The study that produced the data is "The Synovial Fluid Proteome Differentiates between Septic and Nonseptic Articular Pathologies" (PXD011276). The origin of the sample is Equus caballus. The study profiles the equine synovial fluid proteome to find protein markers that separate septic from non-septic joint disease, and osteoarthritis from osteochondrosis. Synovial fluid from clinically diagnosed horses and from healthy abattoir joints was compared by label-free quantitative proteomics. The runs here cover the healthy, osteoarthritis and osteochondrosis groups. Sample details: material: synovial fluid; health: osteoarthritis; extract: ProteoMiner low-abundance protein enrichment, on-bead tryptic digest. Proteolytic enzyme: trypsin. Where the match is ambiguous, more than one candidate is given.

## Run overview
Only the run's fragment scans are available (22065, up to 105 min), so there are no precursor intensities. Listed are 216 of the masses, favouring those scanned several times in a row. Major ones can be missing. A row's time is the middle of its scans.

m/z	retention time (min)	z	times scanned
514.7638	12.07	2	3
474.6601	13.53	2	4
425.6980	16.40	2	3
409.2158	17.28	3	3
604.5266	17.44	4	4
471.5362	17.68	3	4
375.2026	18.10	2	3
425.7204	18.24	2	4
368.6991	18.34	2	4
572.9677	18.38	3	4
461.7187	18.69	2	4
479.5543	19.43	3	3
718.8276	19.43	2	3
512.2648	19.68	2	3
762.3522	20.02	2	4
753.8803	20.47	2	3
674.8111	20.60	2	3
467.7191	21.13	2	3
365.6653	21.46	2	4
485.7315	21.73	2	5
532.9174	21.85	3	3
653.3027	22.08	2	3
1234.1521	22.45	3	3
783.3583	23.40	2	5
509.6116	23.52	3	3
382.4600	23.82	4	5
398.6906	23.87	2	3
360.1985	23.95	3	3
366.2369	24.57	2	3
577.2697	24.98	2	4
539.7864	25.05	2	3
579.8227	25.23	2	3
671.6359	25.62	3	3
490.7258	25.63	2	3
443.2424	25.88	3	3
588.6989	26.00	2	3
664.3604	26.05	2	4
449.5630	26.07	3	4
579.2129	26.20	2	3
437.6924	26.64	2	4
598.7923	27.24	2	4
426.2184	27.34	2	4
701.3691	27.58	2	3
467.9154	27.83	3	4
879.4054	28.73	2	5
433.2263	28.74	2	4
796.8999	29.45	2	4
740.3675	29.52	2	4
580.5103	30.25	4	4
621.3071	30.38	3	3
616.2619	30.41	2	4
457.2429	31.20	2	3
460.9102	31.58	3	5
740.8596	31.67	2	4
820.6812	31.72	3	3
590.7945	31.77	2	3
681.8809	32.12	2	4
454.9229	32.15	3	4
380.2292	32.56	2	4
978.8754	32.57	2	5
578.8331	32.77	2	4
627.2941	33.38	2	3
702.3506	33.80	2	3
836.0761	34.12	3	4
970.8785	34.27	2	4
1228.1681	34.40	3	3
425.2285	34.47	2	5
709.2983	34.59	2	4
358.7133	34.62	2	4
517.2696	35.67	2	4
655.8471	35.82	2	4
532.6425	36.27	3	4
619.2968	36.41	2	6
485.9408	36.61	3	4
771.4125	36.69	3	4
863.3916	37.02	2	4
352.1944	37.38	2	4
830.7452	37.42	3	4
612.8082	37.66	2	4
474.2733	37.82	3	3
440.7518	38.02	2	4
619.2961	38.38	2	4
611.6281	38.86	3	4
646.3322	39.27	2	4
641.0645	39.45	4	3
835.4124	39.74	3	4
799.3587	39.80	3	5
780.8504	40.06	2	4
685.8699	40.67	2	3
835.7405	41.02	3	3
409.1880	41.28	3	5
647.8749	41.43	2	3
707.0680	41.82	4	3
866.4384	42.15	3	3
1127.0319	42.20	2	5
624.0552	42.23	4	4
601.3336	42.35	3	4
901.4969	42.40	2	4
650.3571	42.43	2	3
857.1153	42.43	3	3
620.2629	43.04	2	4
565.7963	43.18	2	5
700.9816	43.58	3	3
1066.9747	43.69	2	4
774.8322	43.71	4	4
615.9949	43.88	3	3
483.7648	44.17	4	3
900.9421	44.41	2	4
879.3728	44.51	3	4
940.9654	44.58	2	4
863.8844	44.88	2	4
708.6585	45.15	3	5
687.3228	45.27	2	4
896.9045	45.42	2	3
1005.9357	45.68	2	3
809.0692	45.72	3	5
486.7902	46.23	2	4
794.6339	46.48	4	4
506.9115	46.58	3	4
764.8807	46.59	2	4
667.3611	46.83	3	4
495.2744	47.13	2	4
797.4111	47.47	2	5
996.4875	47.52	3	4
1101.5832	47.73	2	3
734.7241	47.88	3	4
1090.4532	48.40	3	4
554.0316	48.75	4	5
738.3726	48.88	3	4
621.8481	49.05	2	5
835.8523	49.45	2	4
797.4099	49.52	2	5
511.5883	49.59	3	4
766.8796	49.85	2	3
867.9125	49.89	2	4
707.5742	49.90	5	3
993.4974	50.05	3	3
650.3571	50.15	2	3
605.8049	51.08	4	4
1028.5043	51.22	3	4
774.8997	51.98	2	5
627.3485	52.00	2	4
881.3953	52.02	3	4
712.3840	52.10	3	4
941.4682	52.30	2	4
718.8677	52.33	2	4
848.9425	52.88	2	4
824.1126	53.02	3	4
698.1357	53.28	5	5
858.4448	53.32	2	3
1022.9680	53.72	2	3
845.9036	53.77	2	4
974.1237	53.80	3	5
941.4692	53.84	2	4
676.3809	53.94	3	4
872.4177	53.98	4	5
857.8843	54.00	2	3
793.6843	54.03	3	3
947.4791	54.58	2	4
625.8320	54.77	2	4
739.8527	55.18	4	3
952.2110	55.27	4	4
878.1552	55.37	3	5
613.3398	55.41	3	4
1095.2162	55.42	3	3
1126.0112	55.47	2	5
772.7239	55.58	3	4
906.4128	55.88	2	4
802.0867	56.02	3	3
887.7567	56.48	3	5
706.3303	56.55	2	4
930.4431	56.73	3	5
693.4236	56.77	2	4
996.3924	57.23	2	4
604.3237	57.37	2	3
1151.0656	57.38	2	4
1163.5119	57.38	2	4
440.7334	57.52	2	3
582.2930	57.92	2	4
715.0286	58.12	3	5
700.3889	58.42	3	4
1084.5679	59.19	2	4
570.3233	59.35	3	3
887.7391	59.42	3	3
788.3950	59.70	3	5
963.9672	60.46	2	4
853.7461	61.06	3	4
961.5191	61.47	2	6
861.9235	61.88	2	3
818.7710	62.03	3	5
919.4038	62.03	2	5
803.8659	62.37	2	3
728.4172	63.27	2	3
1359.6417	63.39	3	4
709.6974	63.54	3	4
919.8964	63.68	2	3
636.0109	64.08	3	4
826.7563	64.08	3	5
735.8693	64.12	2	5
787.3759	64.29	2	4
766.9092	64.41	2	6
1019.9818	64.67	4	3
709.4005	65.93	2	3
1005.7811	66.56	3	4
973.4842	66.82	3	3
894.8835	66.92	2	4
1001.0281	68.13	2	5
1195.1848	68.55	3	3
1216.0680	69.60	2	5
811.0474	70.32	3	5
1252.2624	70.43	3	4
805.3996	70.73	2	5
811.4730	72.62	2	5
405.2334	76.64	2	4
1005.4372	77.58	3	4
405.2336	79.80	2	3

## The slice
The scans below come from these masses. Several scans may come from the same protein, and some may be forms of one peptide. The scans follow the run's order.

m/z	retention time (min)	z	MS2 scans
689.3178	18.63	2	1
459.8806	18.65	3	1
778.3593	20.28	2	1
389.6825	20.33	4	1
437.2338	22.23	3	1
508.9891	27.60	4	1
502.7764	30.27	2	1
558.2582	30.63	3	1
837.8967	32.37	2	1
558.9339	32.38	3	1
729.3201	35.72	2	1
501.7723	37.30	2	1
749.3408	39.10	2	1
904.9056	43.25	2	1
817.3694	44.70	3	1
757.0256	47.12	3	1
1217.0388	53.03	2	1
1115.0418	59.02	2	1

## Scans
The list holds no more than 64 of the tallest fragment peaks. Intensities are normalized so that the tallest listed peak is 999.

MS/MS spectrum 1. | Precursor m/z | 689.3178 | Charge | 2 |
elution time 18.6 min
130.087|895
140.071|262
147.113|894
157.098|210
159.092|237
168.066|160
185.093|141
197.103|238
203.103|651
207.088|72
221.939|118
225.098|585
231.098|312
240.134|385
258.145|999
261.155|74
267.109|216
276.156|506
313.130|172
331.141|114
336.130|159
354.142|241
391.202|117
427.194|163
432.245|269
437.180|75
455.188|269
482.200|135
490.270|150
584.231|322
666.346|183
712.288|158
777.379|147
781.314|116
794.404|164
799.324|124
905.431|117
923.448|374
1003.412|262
First choice: TESHEQSFGVEK
Estimated confidence: 99%
Alternative assignments: none in contention
Peak assignments:
130.087|895 <y1-NH3>
140.071|262 <unknown>
147.113|894 <y1>
157.098|210 <internal-GV>
159.092|237 <unknown>
168.066|160 <unknown>
185.093|141 <unknown>
197.103|238 <internal-SH-CO>
203.103|651 <a2>
207.088|72 <internal-SH-H2O>
221.939|118 <unknown>
225.098|585 <internal-SH>
231.098|312 <b2>
240.134|385 <unknown>
258.145|999 <y2-H2O>
261.155|74 <unknown>
267.109|216 <internal-HE>
276.156|506 <y2>
313.130|172 <unknown>
331.141|114 <unknown>
336.130|159 <internal-ESH-H2O>
354.142|241 <internal-ESH>
391.202|117 <unknown>
427.194|163 <a4>
432.245|269 <y4>
437.180|75 <b4-H2O>
455.188|269 <b4>
482.200|135 <internal-SHEQ>
490.270|150 <unknown>
584.231|322 <b5>
666.346|183 <y6>
712.288|158 <b6>
777.379|147 <y7-NH3>
781.314|116 <b7-H2O>
794.404|164 <y7>
799.324|124 <b7>
905.431|117 <y8-H2O>
923.448|374 <y8>
1003.412|262 <b9>

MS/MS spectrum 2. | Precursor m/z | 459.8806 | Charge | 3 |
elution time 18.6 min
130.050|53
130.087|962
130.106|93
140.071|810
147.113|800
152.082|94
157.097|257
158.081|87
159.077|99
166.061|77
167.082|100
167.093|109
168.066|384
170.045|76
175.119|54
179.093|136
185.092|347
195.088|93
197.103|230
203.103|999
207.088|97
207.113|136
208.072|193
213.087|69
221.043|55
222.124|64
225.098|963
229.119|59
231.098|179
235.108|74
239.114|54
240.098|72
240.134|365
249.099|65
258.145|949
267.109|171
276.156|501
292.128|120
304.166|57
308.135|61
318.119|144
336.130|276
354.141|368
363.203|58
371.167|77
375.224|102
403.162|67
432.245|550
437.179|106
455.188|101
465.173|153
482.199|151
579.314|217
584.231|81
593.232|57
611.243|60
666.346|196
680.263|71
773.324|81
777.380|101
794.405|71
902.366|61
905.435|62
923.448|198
Same neutral mass as scan 1, in a different charge state and at about the same time. The peaks in common include that scan's b4, b5, y1, y2, y4, y6, y7 and y8.
First choice: TESHEQSFGVEK
Estimated confidence: 99%
Alternative assignments: none in contention
Peak assignments:
130.050|53 <unknown>
130.087|962 <y1-NH3>
130.106|93 <unknown>
140.071|810 <unknown>
147.113|800 <y1>
152.082|94 <unknown>
157.097|257 <internal-GV>
158.081|87 <unknown>
159.077|99 <unknown>
166.061|77 <unknown>
167.082|100 <unknown>
167.093|109 <unknown>
168.066|384 <unknown>
170.045|76 <unknown>
175.119|54 <unknown>
179.093|136 <unknown>
185.092|347 <unknown>
195.088|93 <unknown>
197.103|230 <internal-SH-CO>
203.103|999 <a2>
207.088|97 <internal-SH-H2O>
207.113|136 <internal-SF-CO>
208.072|193 <unknown>
213.087|69 <b2-H2O>
221.043|55 <unknown>
222.124|64 <unknown>
225.098|963 <internal-SH>
229.119|59 <internal-VE>
231.098|179 <b2>
235.108|74 <internal-SF>
239.114|54 <internal-HE-CO>
240.098|72 <unknown>
240.134|365 <unknown>
249.099|65 <internal-HE-H2O>
258.145|949 <y2-H2O>
267.109|171 <internal-HE>
276.156|501 <y2>
292.128|120 <internal-SFG>
304.166|57 <internal-FGV>
308.135|61 <unknown>
318.119|144 <unknown>
336.130|276 <internal-ESH-H2O>
354.141|368 <internal-ESH>
363.203|58 <unknown>
371.167|77 <unknown>
375.224|102 <y3>
403.162|67 <unknown>
432.245|550 <y4>
437.179|106 <b4-H2O>
455.188|101 <b4>
465.173|153 <unknown>
482.199|151 <internal-SHEQ>
579.314|217 <y5>
584.231|81 <b5>
593.232|57 <unknown>
611.243|60 <unknown>
666.346|196 <y6>
680.263|71 <unknown>
773.324|81 <unknown>
777.380|101 <y7-NH3>
794.405|71 <y7>
902.366|61 <unknown>
905.435|62 <y8-H2O>
923.448|198 <y8>

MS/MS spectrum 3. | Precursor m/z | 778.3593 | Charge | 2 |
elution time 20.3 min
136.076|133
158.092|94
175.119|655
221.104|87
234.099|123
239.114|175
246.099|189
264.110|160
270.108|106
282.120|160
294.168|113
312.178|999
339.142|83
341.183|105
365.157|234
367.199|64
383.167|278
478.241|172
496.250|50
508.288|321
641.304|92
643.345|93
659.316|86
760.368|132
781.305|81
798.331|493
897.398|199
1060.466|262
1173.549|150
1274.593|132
First choice: GSHTLYVPNC(cam)DHR
Estimated confidence: 99%
Alternative assignments: none in contention
Peak assignments:
136.076|133 <imm. Y>
158.092|94 <y1-NH3>
175.119|655 <y1>
221.104|87 <internal-HT-H2O>
234.099|123 <unknown>
239.114|175 <internal-HT>
246.099|189 <unknown>
264.110|160 <b3-H2O>
270.108|106 <unknown>
282.120|160 <b3>
294.168|113 <y2-H2O>
312.178|999 <y2>
339.142|83 <unknown>
341.183|105 <unknown>
365.157|234 <b4-H2O>
367.199|64 <unknown>
383.167|278 <b4>
478.241|172 <b5-H2O>
496.250|50 <b5>
508.288|321 <unknown>
641.304|92 <b6-H2O>
643.345|93 <unknown>
659.316|86 <b6>
760.368|132 <unknown>
781.305|81 <y6-NH3>
798.331|493 <y6>
897.398|199 <y7>
1060.466|262 <y8>
1173.549|150 <y9>
1274.593|132 <y10>

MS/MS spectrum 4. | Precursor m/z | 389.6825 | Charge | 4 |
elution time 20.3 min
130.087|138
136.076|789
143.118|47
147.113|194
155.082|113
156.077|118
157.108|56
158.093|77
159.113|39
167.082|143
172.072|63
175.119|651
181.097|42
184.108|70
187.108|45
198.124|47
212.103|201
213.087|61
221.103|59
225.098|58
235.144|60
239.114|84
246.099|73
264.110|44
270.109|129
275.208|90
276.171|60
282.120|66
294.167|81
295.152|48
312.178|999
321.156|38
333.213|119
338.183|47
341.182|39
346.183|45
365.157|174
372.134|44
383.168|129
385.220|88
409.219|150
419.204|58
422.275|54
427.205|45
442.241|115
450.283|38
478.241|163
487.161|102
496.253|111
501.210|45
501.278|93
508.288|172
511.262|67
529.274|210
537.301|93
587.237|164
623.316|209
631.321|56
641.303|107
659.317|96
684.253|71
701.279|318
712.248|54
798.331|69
Same neutral mass as scan 3, in a different charge state and at about the same time. Recurring here: that scan's b3, b4, b5, b6, y1, y2 and y6.
First choice: GSHTLYVPNC(cam)DHR
Estimated confidence: 99%
Alternative assignments: none in contention
Peak assignments:
130.087|138 <unknown>
136.076|789 <imm. Y>
143.118|47 <unknown>
147.113|194 <unknown>
155.082|113 <unknown>
156.077|118 <unknown>
157.108|56 <y1-H2O>
158.093|77 <y1-NH3>
159.113|39 <unknown>
167.082|143 <unknown>
172.072|63 <unknown>
175.119|651 <y1>
181.097|42 <unknown>
184.108|70 <internal-PN-CO>
187.108|45 <unknown>
198.124|47 <unknown>
212.103|201 <internal-PN>
213.087|61 <unknown>
221.103|59 <internal-HT-H2O>
225.098|58 <internal-SH>
235.144|60 <unknown>
239.114|84 <internal-HT>
246.099|73 <unknown>
264.110|44 <b3-H2O>
270.109|129 <unknown>
275.208|90 <unknown>
276.171|60 <unknown>
282.120|66 <b3>
294.167|81 <y2-H2O>
295.152|48 <y2-NH3>
312.178|999 <y2>
321.156|38 <b6-H2O 2+>
333.213|119 <unknown>
338.183|47 <unknown>
341.182|39 <unknown>
346.183|45 <unknown>
365.157|174 <b4-H2O>
372.134|44 <internal-PNC(cam)>
383.168|129 <b4>
385.220|88 <unknown>
409.219|150 <unknown>
419.204|58 <unknown>
422.275|54 <unknown>
427.205|45 <y3>
442.241|115 <unknown>
450.283|38 <unknown>
478.241|163 <b5-H2O>
487.161|102 <internal-PNC(cam)D>
496.253|111 <b5>
501.210|45 <unknown>
501.278|93 <unknown>
508.288|172 <unknown>
511.262|67 <unknown>
529.274|210 <unknown>
537.301|93 <unknown>
587.237|164 <y4>
623.316|209 <unknown>
631.321|56 <a6>
641.303|107 <b6-H2O>
659.317|96 <b6>
684.253|71 <y5-NH3>
701.279|318 <y5>
712.248|54 <unknown>
798.331|69 <y6>
Probable co-eluting peptide: RLDGSVDFKK (3+), giving 147.11 -> y1 | 275.21 -> y2 | 385.22 -> b3 | 422.28 -> y3 | 442.24 -> b4 | 529.27 -> b5 | 537.30 -> y4

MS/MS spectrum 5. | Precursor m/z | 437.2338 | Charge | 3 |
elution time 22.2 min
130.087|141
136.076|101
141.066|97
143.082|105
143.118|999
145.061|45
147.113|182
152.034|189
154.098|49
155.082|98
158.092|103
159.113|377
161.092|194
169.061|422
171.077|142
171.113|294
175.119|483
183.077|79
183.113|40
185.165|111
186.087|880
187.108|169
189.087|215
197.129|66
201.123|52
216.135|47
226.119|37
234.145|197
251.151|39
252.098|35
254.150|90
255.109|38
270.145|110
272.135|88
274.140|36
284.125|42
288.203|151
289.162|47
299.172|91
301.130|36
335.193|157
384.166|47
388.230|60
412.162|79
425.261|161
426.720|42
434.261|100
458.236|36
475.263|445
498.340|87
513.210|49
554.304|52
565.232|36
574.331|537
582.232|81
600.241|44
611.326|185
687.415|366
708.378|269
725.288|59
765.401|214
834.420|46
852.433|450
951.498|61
First choice: AVTSVSGPGEHLR
Estimated confidence: 99%
Alternative assignments: none in contention
Peak assignments:
130.087|141 <unknown>
136.076|101 <unknown>
141.066|97 <unknown>
143.082|105 <unknown>
143.118|999 <a2>
145.061|45 <unknown>
147.113|182 <unknown>
152.034|189 <unknown>
154.098|49 <unknown>
155.082|98 <unknown>
158.092|103 <y1-NH3>
159.113|377 <unknown>
161.092|194 <unknown>
169.061|422 <unknown>
171.077|142 <unknown>
171.113|294 <b2>
175.119|483 <y1>
183.077|79 <unknown>
183.113|40 <unknown>
185.165|111 <unknown>
186.087|880 <unknown>
187.108|169 <unknown>
189.087|215 <unknown>
197.129|66 <unknown>
201.123|52 <unknown>
216.135|47 <unknown>
226.119|37 <unknown>
234.145|197 <unknown>
251.151|39 <unknown>
252.098|35 <unknown>
254.150|90 <b3-H2O>
255.109|38 <unknown>
270.145|110 <unknown>
272.135|88 <unknown>
274.140|36 <internal-SVS>
284.125|42 <internal-PGE>
288.203|151 <y2>
289.162|47 <unknown>
299.172|91 <unknown>
301.130|36 <unknown>
335.193|157 <unknown>
384.166|47 <unknown>
388.230|60 <unknown>
412.162|79 <unknown>
425.261|161 <y3>
426.720|42 <y8 2+>
434.261|100 <unknown>
458.236|36 <unknown>
475.263|445 <unknown>
498.340|87 <unknown>
513.210|49 <unknown>
554.304|52 <y4>
565.232|36 <unknown>
574.331|537 <unknown>
582.232|81 <unknown>
600.241|44 <unknown>
611.326|185 <y5>
687.415|366 <unknown>
708.378|269 <y6>
725.288|59 <unknown>
765.401|214 <y7>
834.420|46 <y8-H2O>
852.433|450 <y8>
951.498|61 <y9>
Probable co-eluting peptide: GQIVSVNR (2+), giving 186.09 -> b2 | 289.16 -> y2 | 299.17 -> b3 | 388.23 -> y3 | 475.26 -> y4 | 574.33 -> y5 | 687.42 -> y6

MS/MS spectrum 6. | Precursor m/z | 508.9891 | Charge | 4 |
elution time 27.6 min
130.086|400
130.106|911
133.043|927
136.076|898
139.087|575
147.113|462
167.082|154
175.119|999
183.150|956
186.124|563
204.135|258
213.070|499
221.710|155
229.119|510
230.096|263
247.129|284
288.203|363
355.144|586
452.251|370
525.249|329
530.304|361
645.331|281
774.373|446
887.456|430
First choice: C(cam)PPIGMESHHIEDNQIR
Estimated confidence: 99%
Alternative assignments: none in contention
Peak assignments:
130.086|400 <unknown>
130.106|911 <unknown>
133.043|927 <a1>
136.076|898 <unknown>
139.087|575 <unknown>
147.113|462 <unknown>
167.082|154 <unknown>
175.119|999 <y1>
183.150|956 <unknown>
186.124|563 <unknown>
204.135|258 <unknown>
213.070|499 <unknown>
221.710|155 <unknown>
229.119|510 <unknown>
230.096|263 <a2>
247.129|284 <unknown>
288.203|363 <y2>
355.144|586 <b3>
452.251|370 <unknown>
525.249|329 <b5>
530.304|361 <y4>
645.331|281 <y5>
774.373|446 <y6>
887.456|430 <y7>

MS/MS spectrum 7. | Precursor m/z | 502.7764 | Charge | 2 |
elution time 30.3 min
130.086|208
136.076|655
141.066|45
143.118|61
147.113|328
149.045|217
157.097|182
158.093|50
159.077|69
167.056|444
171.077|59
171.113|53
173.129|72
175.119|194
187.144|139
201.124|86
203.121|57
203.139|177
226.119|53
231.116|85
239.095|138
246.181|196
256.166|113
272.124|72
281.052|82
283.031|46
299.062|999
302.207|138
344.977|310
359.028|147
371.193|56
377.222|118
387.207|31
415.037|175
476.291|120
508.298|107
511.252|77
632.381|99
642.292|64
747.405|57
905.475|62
First choice: VGTDGVVMVK
Estimated confidence: 99%
Alternative assignments: none in contention
Peak assignments:
130.086|208 <y1-NH3>
136.076|655 <unknown>
141.066|45 <unknown>
143.118|61 <unknown>
147.113|328 <y1>
149.045|217 <unknown>
157.097|182 <b2>
158.093|50 <unknown>
159.077|69 <unknown>
167.056|444 <unknown>
171.077|59 <unknown>
171.113|53 <unknown>
173.129|72 <unknown>
175.119|194 <unknown>
187.144|139 <unknown>
201.124|86 <unknown>
203.121|57 <unknown>
203.139|177 <unknown>
226.119|53 <unknown>
231.116|85 <unknown>
239.095|138 <unknown>
246.181|196 <y2>
256.166|113 <internal-GVV>
272.124|72 <internal-DGV>
281.052|82 <unknown>
283.031|46 <unknown>
299.062|999 <unknown>
302.207|138 <unknown>
344.977|310 <unknown>
359.028|147 <unknown>
371.193|56 <internal-DGVV>
377.222|118 <y3>
387.207|31 <internal-GVVM>
415.037|175 <unknown>
476.291|120 <y4>
508.298|107 <unknown>
511.252|77 <b6-H2O>
632.381|99 <y6>
642.292|64 <unknown>
747.405|57 <y7>
905.475|62 <y9>

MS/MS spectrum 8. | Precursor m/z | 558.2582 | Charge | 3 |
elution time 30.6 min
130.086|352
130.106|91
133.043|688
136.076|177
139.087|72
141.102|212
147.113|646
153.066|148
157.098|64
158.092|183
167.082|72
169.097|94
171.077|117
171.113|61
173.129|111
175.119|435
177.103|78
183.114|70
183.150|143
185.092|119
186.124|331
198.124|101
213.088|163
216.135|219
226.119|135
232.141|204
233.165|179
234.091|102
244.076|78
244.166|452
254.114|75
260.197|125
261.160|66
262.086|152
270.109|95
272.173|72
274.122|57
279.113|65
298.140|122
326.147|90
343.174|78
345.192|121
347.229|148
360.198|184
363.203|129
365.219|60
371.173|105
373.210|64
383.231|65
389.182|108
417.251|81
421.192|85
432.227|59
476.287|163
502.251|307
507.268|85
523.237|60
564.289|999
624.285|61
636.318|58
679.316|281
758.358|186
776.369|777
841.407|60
First choice: SKFIC(cam)TC(cam)PDGFQGR
Estimated confidence: 99%
Alternative assignments: none in contention
Peak assignments:
130.086|352 <unknown>
130.106|91 <unknown>
133.043|688 <imm. C(cam)>
136.076|177 <unknown>
139.087|72 <unknown>
141.102|212 <unknown>
147.113|646 <unknown>
153.066|148 <unknown>
157.098|64 <unknown>
158.092|183 <y1-NH3>
167.082|72 <unknown>
169.097|94 <unknown>
171.077|117 <unknown>
171.113|61 <unknown>
173.129|111 <unknown>
175.119|435 <y1>
177.103|78 <unknown>
183.114|70 <unknown>
183.150|143 <unknown>
185.092|119 <unknown>
186.124|331 <unknown>
198.124|101 <b2-H2O>
213.088|163 <unknown>
216.135|219 <b2>
226.119|135 <unknown>
232.141|204 <y2>
233.165|179 <unknown>
234.091|102 <unknown>
244.076|78 <unknown>
244.166|452 <unknown>
254.114|75 <unknown>
260.197|125 <unknown>
261.160|66 <unknown>
262.086|152 <unknown>
270.109|95 <internal-PDG>
272.173|72 <unknown>
274.122|57 <unknown>
279.113|65 <unknown>
298.140|122 <unknown>
326.147|90 <unknown>
343.174|78 <y3-NH3>
345.192|121 <b3-H2O>
347.229|148 <unknown>
360.198|184 <y3>
363.203|129 <b3>
365.219|60 <unknown>
371.173|105 <unknown>
373.210|64 <unknown>
383.231|65 <unknown>
389.182|108 <unknown>
417.251|81 <unknown>
421.192|85 <internal-FIC(cam)>
432.227|59 <unknown>
476.287|163 <b4>
502.251|307 <unknown>
507.268|85 <y4>
523.237|60 <unknown>
564.289|999 <y5>
624.285|61 <unknown>
636.318|58 <b5>
679.316|281 <y6>
758.358|186 <y7-H2O>
776.369|777 <y7>
841.407|60 <unknown>

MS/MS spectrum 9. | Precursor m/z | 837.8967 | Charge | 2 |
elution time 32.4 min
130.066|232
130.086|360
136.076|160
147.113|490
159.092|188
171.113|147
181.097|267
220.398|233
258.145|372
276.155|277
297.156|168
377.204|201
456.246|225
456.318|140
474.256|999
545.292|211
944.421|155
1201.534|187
First choice: KGEELEEEWAPTEK
Estimated confidence: 90%
Alternative assignments: none in contention
Peak assignments:
130.066|232 <unknown>
130.086|360 <y1-NH3>
136.076|160 <unknown>
147.113|490 <y1>
159.092|188 <imm. W>
171.113|147 <unknown>
181.097|267 <unknown>
220.398|233 <unknown>
258.145|372 <y2-H2O>
276.155|277 <y2>
297.156|168 <b3-H2O>
377.204|201 <y3>
456.246|225 <y4-H2O>
456.318|140 <unknown>
474.256|999 <y4>
545.292|211 <y5>
944.421|155 <b8>
1201.534|187 <b10>

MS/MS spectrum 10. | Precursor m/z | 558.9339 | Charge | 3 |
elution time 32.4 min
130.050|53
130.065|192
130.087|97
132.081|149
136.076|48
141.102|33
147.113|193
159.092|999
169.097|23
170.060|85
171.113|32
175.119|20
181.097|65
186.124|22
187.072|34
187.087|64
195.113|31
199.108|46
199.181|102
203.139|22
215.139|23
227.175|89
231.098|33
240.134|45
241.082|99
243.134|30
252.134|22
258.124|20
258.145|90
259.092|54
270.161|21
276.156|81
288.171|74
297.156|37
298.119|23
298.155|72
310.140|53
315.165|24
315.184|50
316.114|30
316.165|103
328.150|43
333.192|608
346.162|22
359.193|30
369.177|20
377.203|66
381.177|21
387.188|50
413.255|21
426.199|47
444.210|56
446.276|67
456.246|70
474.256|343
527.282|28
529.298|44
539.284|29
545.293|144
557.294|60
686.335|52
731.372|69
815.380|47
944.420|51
Same neutral mass as scan 9, in a different charge state and at about the same time. The peaks in common include that scan's b8, y1, y2, y3, y4 and y5.
First choice: KGEELEEEWAPTEK
Estimated confidence: 99%
Alternative assignments: none in contention
Peak assignments:
130.050|53 <unknown>
130.065|192 <unknown>
130.087|97 <y1-NH3>
132.081|149 <unknown>
136.076|48 <unknown>
141.102|33 <unknown>
147.113|193 <y1>
159.092|999 <imm. W>
169.097|23 <b2-NH3>
170.060|85 <unknown>
171.113|32 <internal-PT-CO>
175.119|20 <unknown>
181.097|65 <internal-PT-H2O>
186.124|22 <b2>
187.072|34 <internal-GE>
187.087|64 <unknown>
195.113|31 <unknown>
199.108|46 <internal-PT>
199.181|102 <unknown>
203.139|22 <unknown>
215.139|23 <internal-EL-CO>
227.175|89 <unknown>
231.098|33 <internal-TE>
240.134|45 <unknown>
241.082|99 <internal-EE-H2O>
243.134|30 <internal-EL>
252.134|22 <unknown>
258.124|20 <internal-WA>
258.145|90 <y2-H2O>
259.092|54 <internal-EE>
270.161|21 <unknown>
276.156|81 <y2>
288.171|74 <unknown>
297.156|37 <b3-H2O>
298.119|23 <unknown>
298.155|72 <unknown>
310.140|53 <internal-PTE-H2O>
315.165|24 <b3>
315.184|50 <unknown>
316.114|30 <internal-GEE>
316.165|103 <unknown>
328.150|43 <internal-PTE>
333.192|608 <unknown>
346.162|22 <unknown>
359.193|30 <y3-H2O>
369.177|20 <unknown>
377.203|66 <y3>
381.177|21 <unknown>
387.188|50 <unknown>
413.255|21 <unknown>
426.199|47 <b4-H2O>
444.210|56 <b4>
446.276|67 <unknown>
456.246|70 <y4-H2O>
474.256|343 <y4>
527.282|28 <y5-H2O>
529.298|44 <a5>
539.284|29 <b5-H2O>
545.293|144 <y5>
557.294|60 <b5>
686.335|52 <b6>
731.372|69 <y6>
815.380|47 <b7>
944.420|51 <b8>

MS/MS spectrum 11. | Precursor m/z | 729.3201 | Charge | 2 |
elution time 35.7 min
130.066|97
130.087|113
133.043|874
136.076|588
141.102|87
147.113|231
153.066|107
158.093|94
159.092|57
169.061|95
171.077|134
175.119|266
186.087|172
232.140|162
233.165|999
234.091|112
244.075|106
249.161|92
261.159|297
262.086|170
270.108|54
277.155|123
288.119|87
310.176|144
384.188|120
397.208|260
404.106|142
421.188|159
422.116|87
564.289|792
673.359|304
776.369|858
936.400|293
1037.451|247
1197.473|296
Against scan 8, the neutral mass is about 215.13 Da lighter. The peaks in common include scan 8's y1, y2, y5 and y7. Shifted by that mass: scan 8's b4 to 261.16 (b2 here), b5 to 421.19 (b3 here).
First choice: FIC(cam)TC(cam)PDGFQGR
Estimated confidence: 99%
Alternative assignments: none in contention
Peak assignments:
130.066|97 <unknown>
130.087|113 <unknown>
133.043|874 <imm. C(cam)>
136.076|588 <unknown>
141.102|87 <unknown>
147.113|231 <unknown>
153.066|107 <unknown>
158.093|94 <y1-NH3>
159.092|57 <unknown>
169.061|95 <unknown>
171.077|134 <unknown>
175.119|266 <y1>
186.087|172 <internal-QG>
232.140|162 <y2>
233.165|999 <a2>
234.091|112 <internal-C(cam)T-CO>
244.075|106 <internal-C(cam)T-H2O>
249.161|92 <unknown>
261.159|297 <b2>
262.086|170 <internal-C(cam)T>
270.108|54 <internal-PDG>
277.155|123 <unknown>
288.119|87 <unknown>
310.176|144 <unknown>
384.188|120 <unknown>
397.208|260 <unknown>
404.106|142 <internal-C(cam)TC(cam)-H2O>
421.188|159 <b3>
422.116|87 <internal-C(cam)TC(cam)>
564.289|792 <y5>
673.359|304 <unknown>
776.369|858 <y7>
936.400|293 <y8>
1037.451|247 <y9>
1197.473|296 <y10>

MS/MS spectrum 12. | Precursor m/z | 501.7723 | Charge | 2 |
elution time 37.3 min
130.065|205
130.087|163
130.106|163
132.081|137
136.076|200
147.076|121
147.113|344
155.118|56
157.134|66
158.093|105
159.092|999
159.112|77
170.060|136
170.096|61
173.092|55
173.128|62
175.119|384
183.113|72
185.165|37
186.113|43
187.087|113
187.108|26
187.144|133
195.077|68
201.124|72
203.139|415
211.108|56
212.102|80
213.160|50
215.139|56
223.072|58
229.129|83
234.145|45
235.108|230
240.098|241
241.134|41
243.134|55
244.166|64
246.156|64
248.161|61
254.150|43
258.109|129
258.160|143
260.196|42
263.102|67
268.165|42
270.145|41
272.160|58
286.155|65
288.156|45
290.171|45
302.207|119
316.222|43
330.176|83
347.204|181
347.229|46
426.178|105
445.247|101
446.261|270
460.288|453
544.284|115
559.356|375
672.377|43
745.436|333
First choice: EQWVLTAR
Estimated confidence: 99%
Alternative assignments: none in contention
Peak assignments:
130.065|205 <unknown>
130.087|163 <unknown>
130.106|163 <unknown>
132.081|137 <unknown>
136.076|200 <unknown>
147.076|121 <unknown>
147.113|344 <unknown>
155.118|56 <unknown>
157.134|66 <unknown>
158.093|105 <y1-NH3>
159.092|999 <imm. W>
159.112|77 <unknown>
170.060|136 <unknown>
170.096|61 <unknown>
173.092|55 <internal-TA>
173.128|62 <unknown>
175.119|384 <y1>
183.113|72 <unknown>
185.165|37 <internal-VL-CO>
186.113|43 <unknown>
187.087|113 <unknown>
187.108|26 <unknown>
187.144|133 <internal-LT-CO>
195.077|68 <unknown>
201.124|72 <unknown>
203.139|415 <unknown>
211.108|56 <unknown>
212.102|80 <unknown>
213.160|50 <internal-VL>
215.139|56 <internal-LT>
223.072|58 <unknown>
229.129|83 <y2-NH3>
234.145|45 <unknown>
235.108|230 <unknown>
240.098|241 <b2-H2O>
241.134|41 <unknown>
243.134|55 <unknown>
244.166|64 <unknown>
246.156|64 <y2>
248.161|61 <unknown>
254.150|43 <unknown>
258.109|129 <b2>
258.160|143 <internal-WV-CO>
260.196|42 <unknown>
263.102|67 <unknown>
268.165|42 <unknown>
270.145|41 <unknown>
272.160|58 <unknown>
286.155|65 <internal-WV>
288.156|45 <unknown>
290.171|45 <unknown>
302.207|119 <unknown>
316.222|43 <unknown>
330.176|83 <y3-NH3>
347.204|181 <y3>
347.229|46 <unknown>
426.178|105 <b3-H2O>
445.247|101 <unknown>
446.261|270 <unknown>
460.288|453 <y4>
544.284|115 <unknown>
559.356|375 <y5>
672.377|43 <unknown>
745.436|333 <y6>

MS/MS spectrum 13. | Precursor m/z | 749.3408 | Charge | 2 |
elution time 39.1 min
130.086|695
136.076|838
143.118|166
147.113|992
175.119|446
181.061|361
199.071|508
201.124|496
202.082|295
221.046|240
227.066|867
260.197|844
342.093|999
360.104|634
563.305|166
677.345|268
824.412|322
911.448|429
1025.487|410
First choice: EDDLNSFNSTDLK
Estimated confidence: 99%
Alternative assignments: none in contention
Peak assignments:
130.086|695 <y1-NH3>
136.076|838 <unknown>
143.118|166 <unknown>
147.113|992 <y1>
175.119|446 <unknown>
181.061|361 <unknown>
199.071|508 <unknown>
201.124|496 <unknown>
202.082|295 <internal-NS>
221.046|240 <unknown>
227.066|867 <b2-H2O>
260.197|844 <y2>
342.093|999 <b3-H2O>
360.104|634 <b3>
563.305|166 <y5>
677.345|268 <y6>
824.412|322 <y7>
911.448|429 <y8>
1025.487|410 <y9>

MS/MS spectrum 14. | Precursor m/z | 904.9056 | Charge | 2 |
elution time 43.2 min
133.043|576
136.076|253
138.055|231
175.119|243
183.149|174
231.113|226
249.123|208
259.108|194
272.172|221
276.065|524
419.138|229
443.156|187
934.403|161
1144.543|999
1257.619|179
First choice: EFC(cam)DLPLC(cam)GSETQPR
Estimated confidence: 90%
Alternative assignments: none in contention
Peak assignments:
133.043|576 <imm. C(cam)>
136.076|253 <unknown>
138.055|231 <unknown>
175.119|243 <y1>
183.149|174 <unknown>
231.113|226 <unknown>
249.123|208 <a2>
259.108|194 <b2-H2O>
272.172|221 <y2>
276.065|524 <internal-C(cam)D>
419.138|229 <b3-H2O>
443.156|187 <unknown>
934.403|161 <y8>
1144.543|999 <y10>
1257.619|179 <y11>

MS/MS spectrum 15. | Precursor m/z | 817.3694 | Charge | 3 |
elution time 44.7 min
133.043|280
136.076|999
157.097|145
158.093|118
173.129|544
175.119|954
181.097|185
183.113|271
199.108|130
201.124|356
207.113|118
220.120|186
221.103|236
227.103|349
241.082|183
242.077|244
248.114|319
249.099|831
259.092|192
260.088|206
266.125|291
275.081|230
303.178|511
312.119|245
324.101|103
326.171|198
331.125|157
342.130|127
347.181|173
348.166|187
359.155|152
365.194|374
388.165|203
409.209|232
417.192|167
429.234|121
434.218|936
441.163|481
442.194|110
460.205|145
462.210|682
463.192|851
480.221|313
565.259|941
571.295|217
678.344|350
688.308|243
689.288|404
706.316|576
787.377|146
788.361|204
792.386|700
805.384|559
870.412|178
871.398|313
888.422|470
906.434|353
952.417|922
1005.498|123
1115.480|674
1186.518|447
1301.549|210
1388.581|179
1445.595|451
First choice: QHVDPEVTVGSDAYC(cam)NLMMQR
Estimated confidence: 99%
Alternative assignments: none in contention
Peak assignments:
133.043|280 <imm. C(cam)>
136.076|999 <imm. Y>
157.097|145 <internal-VG>
158.093|118 <y1-NH3>
173.129|544 <internal-VT-CO>
175.119|954 <y1>
181.097|185 <unknown>
183.113|271 <internal-VT-H2O>
199.108|130 <internal-PE-CO>
201.124|356 <internal-VT>
207.113|118 <unknown>
220.120|186 <unknown>
221.103|236 <unknown>
227.103|349 <internal-PE>
241.082|183 <unknown>
242.077|244 <internal-GSD-H2O>
248.114|319 <b2-H2O>
249.099|831 <b2-NH3>
259.092|192 <unknown>
260.088|206 <internal-GSD>
266.125|291 <b2>
275.081|230 <internal-C(cam)N>
303.178|511 <y2>
312.119|245 <unknown>
324.101|103 <internal-YC(cam)>
326.171|198 <internal-PEV>
331.125|157 <internal-GSDA>
342.130|127 <internal-DPE>
347.181|173 <b3-H2O>
348.166|187 <b3-NH3>
359.155|152 <internal-VGSD>
365.194|374 <b3>
388.165|203 <internal-C(cam)NL>
409.209|232 <unknown>
417.192|167 <y3-NH3>
429.234|121 <internal-EVTV>
434.218|936 <y3>
441.163|481 <unknown>
442.194|110 <unknown>
460.205|145 <unknown>
462.210|682 <b4-H2O>
463.192|851 <b4-NH3>
480.221|313 <b4>
565.259|941 <y4>
571.295|217 <unknown>
678.344|350 <y5>
688.308|243 <b6-H2O>
689.288|404 <b6-NH3>
706.316|576 <b6>
787.377|146 <b7-H2O>
788.361|204 <b7-NH3>
792.386|700 <y6>
805.384|559 <b7>
870.412|178 <unknown>
871.398|313 <unknown>
888.422|470 <b8-H2O>
906.434|353 <b8>
952.417|922 <y7>
1005.498|123 <b9>
1115.480|674 <y8>
1186.518|447 <y9>
1301.549|210 <y10>
1388.581|179 <y11>
1445.595|451 <y12>

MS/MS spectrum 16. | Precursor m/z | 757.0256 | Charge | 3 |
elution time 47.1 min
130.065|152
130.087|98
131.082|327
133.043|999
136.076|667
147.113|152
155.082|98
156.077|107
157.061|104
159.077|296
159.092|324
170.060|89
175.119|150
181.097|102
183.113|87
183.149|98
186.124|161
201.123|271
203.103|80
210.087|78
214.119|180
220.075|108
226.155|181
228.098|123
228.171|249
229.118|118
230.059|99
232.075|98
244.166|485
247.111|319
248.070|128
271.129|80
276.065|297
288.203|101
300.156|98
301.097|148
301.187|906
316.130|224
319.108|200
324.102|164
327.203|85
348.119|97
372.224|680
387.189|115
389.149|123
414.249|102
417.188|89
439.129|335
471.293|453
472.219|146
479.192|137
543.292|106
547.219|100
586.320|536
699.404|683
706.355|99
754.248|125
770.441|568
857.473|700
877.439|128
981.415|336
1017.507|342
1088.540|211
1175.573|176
First choice: VKWEYC(cam)DISAC(cam)SALDVAGPK
Estimated confidence: 99%
Alternative assignments: none in contention
Peak assignments:
130.065|152 <unknown>
130.087|98 <y1-NH3>
131.082|327 <internal-SA-CO>
133.043|999 <imm. C(cam)>
136.076|667 <imm. Y>
147.113|152 <y1>
155.082|98 <internal-GP>
156.077|107 <unknown>
157.061|104 <unknown>
159.077|296 <internal-SA>
159.092|324 <imm. W>
170.060|89 <unknown>
175.119|150 <unknown>
181.097|102 <unknown>
183.113|87 <internal-IS-H2O>
183.149|98 <unknown>
186.124|161 <unknown>
201.123|271 <internal-IS>
203.103|80 <unknown>
210.087|78 <unknown>
214.119|180 <unknown>
220.075|108 <internal-C(cam)S-CO>
226.155|181 <y2-H2O>
228.098|123 <unknown>
228.171|249 <b2>
229.118|118 <internal-DI>
230.059|99 <internal-C(cam)S-H2O>
232.075|98 <internal-AC(cam)>
244.166|485 <y2>
247.111|319 <unknown>
248.070|128 <internal-C(cam)S>
271.129|80 <unknown>
276.065|297 <internal-C(cam)D>
288.203|101 <unknown>
300.156|98 <internal-ALD>
301.097|148 <internal-SAC(cam)-H2O>
301.187|906 <y3>
316.130|224 <internal-WE>
319.108|200 <internal-SAC(cam)>
324.102|164 <internal-YC(cam)>
327.203|85 <unknown>
348.119|97 <unknown>
372.224|680 <y4>
387.189|115 <internal-DISA>
389.149|123 <internal-C(cam)DI>
414.249|102 <b3>
417.188|89 <unknown>
439.129|335 <internal-YC(cam)D>
471.293|453 <y5>
472.219|146 <unknown>
479.192|137 <internal-WEY>
543.292|106 <b4>
547.219|100 <unknown>
586.320|536 <y6>
699.404|683 <y7>
706.355|99 <b5>
754.248|125 <unknown>
770.441|568 <y8>
857.473|700 <y9>
877.439|128 <unknown>
981.415|336 <b7>
1017.507|342 <y10>
1088.540|211 <y11>
1175.573|176 <y12>

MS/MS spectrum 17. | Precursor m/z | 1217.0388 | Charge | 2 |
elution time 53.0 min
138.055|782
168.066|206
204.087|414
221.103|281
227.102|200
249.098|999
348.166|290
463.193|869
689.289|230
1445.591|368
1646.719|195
Relative to scan 15, the neutral mass is about 17.02 Da lighter. Recurring here: that scan's y12. Moved by the same mass: scan 15's b2 to 249.10, b3 to 348.17, b4 to 463.19, b6 to 689.29.
First choice: (pyro)-QHVDPEVTVGSDAYC(cam)NLMMQR
Estimated confidence: 90%
Alternative assignments: none in contention
Peak assignments:
138.055|782 <unknown>
168.066|206 <unknown>
204.087|414 <unknown>
221.103|281 <a2>
227.102|200 <internal-PE>
249.098|999 <b2>
348.166|290 <b3>
463.193|869 <b4>
689.289|230 <b6>
1445.591|368 <y12>
1646.719|195 <unknown>

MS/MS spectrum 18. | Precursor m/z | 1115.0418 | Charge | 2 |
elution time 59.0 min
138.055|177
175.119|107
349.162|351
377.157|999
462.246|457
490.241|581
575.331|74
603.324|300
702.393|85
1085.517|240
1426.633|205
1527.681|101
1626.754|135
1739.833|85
First choice: (pyro)-QGAHIIVTPEDGVYGWNFSR
Estimated confidence: 90%
Alternative assignments: none in contention
Peak assignments:
138.055|177 <unknown>
175.119|107 <y1>
349.162|351 <a4>
377.157|999 <b4>
462.246|457 <a5>
490.241|581 <b5>
575.331|74 <a6>
603.324|300 <b6>
702.393|85 <b7>
1085.517|240 <y9>
1426.633|205 <y12>
1527.681|101 <y13>
1626.754|135 <y14>
1739.833|85 <y15>

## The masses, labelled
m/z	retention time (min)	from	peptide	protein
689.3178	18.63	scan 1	TESHEQSFGVEK	HABP2
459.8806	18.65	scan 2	TESHEQSFGVEK	HABP2
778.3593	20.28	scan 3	GSHTLYVPNC(cam)DHR	IGFBP6
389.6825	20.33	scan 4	GSHTLYVPNC(cam)DHR	IGFBP6
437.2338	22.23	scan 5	AVTSVSGPGEHLR	THBS3
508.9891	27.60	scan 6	C(cam)PPIGMESHHIEDNQIR	AEBP1
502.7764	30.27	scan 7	VGTDGVVMVK	CDH1
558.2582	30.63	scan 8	SKFIC(cam)TC(cam)PDGFQGR	HABP2
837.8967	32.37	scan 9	KGEELEEEWAPTEK	AEBP1
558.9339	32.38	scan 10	KGEELEEEWAPTEK	AEBP1
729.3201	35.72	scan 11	FIC(cam)TC(cam)PDGFQGR	HABP2
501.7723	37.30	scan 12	EQWVLTAR	MST1
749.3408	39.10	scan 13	EDDLNSFNSTDLK	LTA4H
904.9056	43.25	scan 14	EFC(cam)DLPLC(cam)GSETQPR	MST1
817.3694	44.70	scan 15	QHVDPEVTVGSDAYC(cam)NLMMQR	RNASE4
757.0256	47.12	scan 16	VKWEYC(cam)DISAC(cam)SALDVAGPK	HABP2
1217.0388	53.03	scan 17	(pyro)-QHVDPEVTVGSDAYC(cam)NLMMQR	RNASE4
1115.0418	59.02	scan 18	(pyro)-QGAHIIVTPEDGVYGWNFSR	VNN1

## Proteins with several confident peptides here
- Scans 1, 2, 8, 11 and 16: 4 peptides of Factor VII-activating protease (HABP2, A0A5F5PJC3). These scans cover residues 131-144, 225-244 and 342-353 of its 519 residues.
- Scans 6, 9 and 10: 2 peptides of Adipocyte enhancer-binding protein 1 (AEBP1, F7C2Y5). These scans cover residues 375-388 and 391-407 of its 1146 residues.
- Scans 12 and 14: 2 peptides of Hepatocyte growth factor-like protein (MST1, A0A9L0S9Z6). These scans cover residues 275-289 and 528-535 of its 725 residues.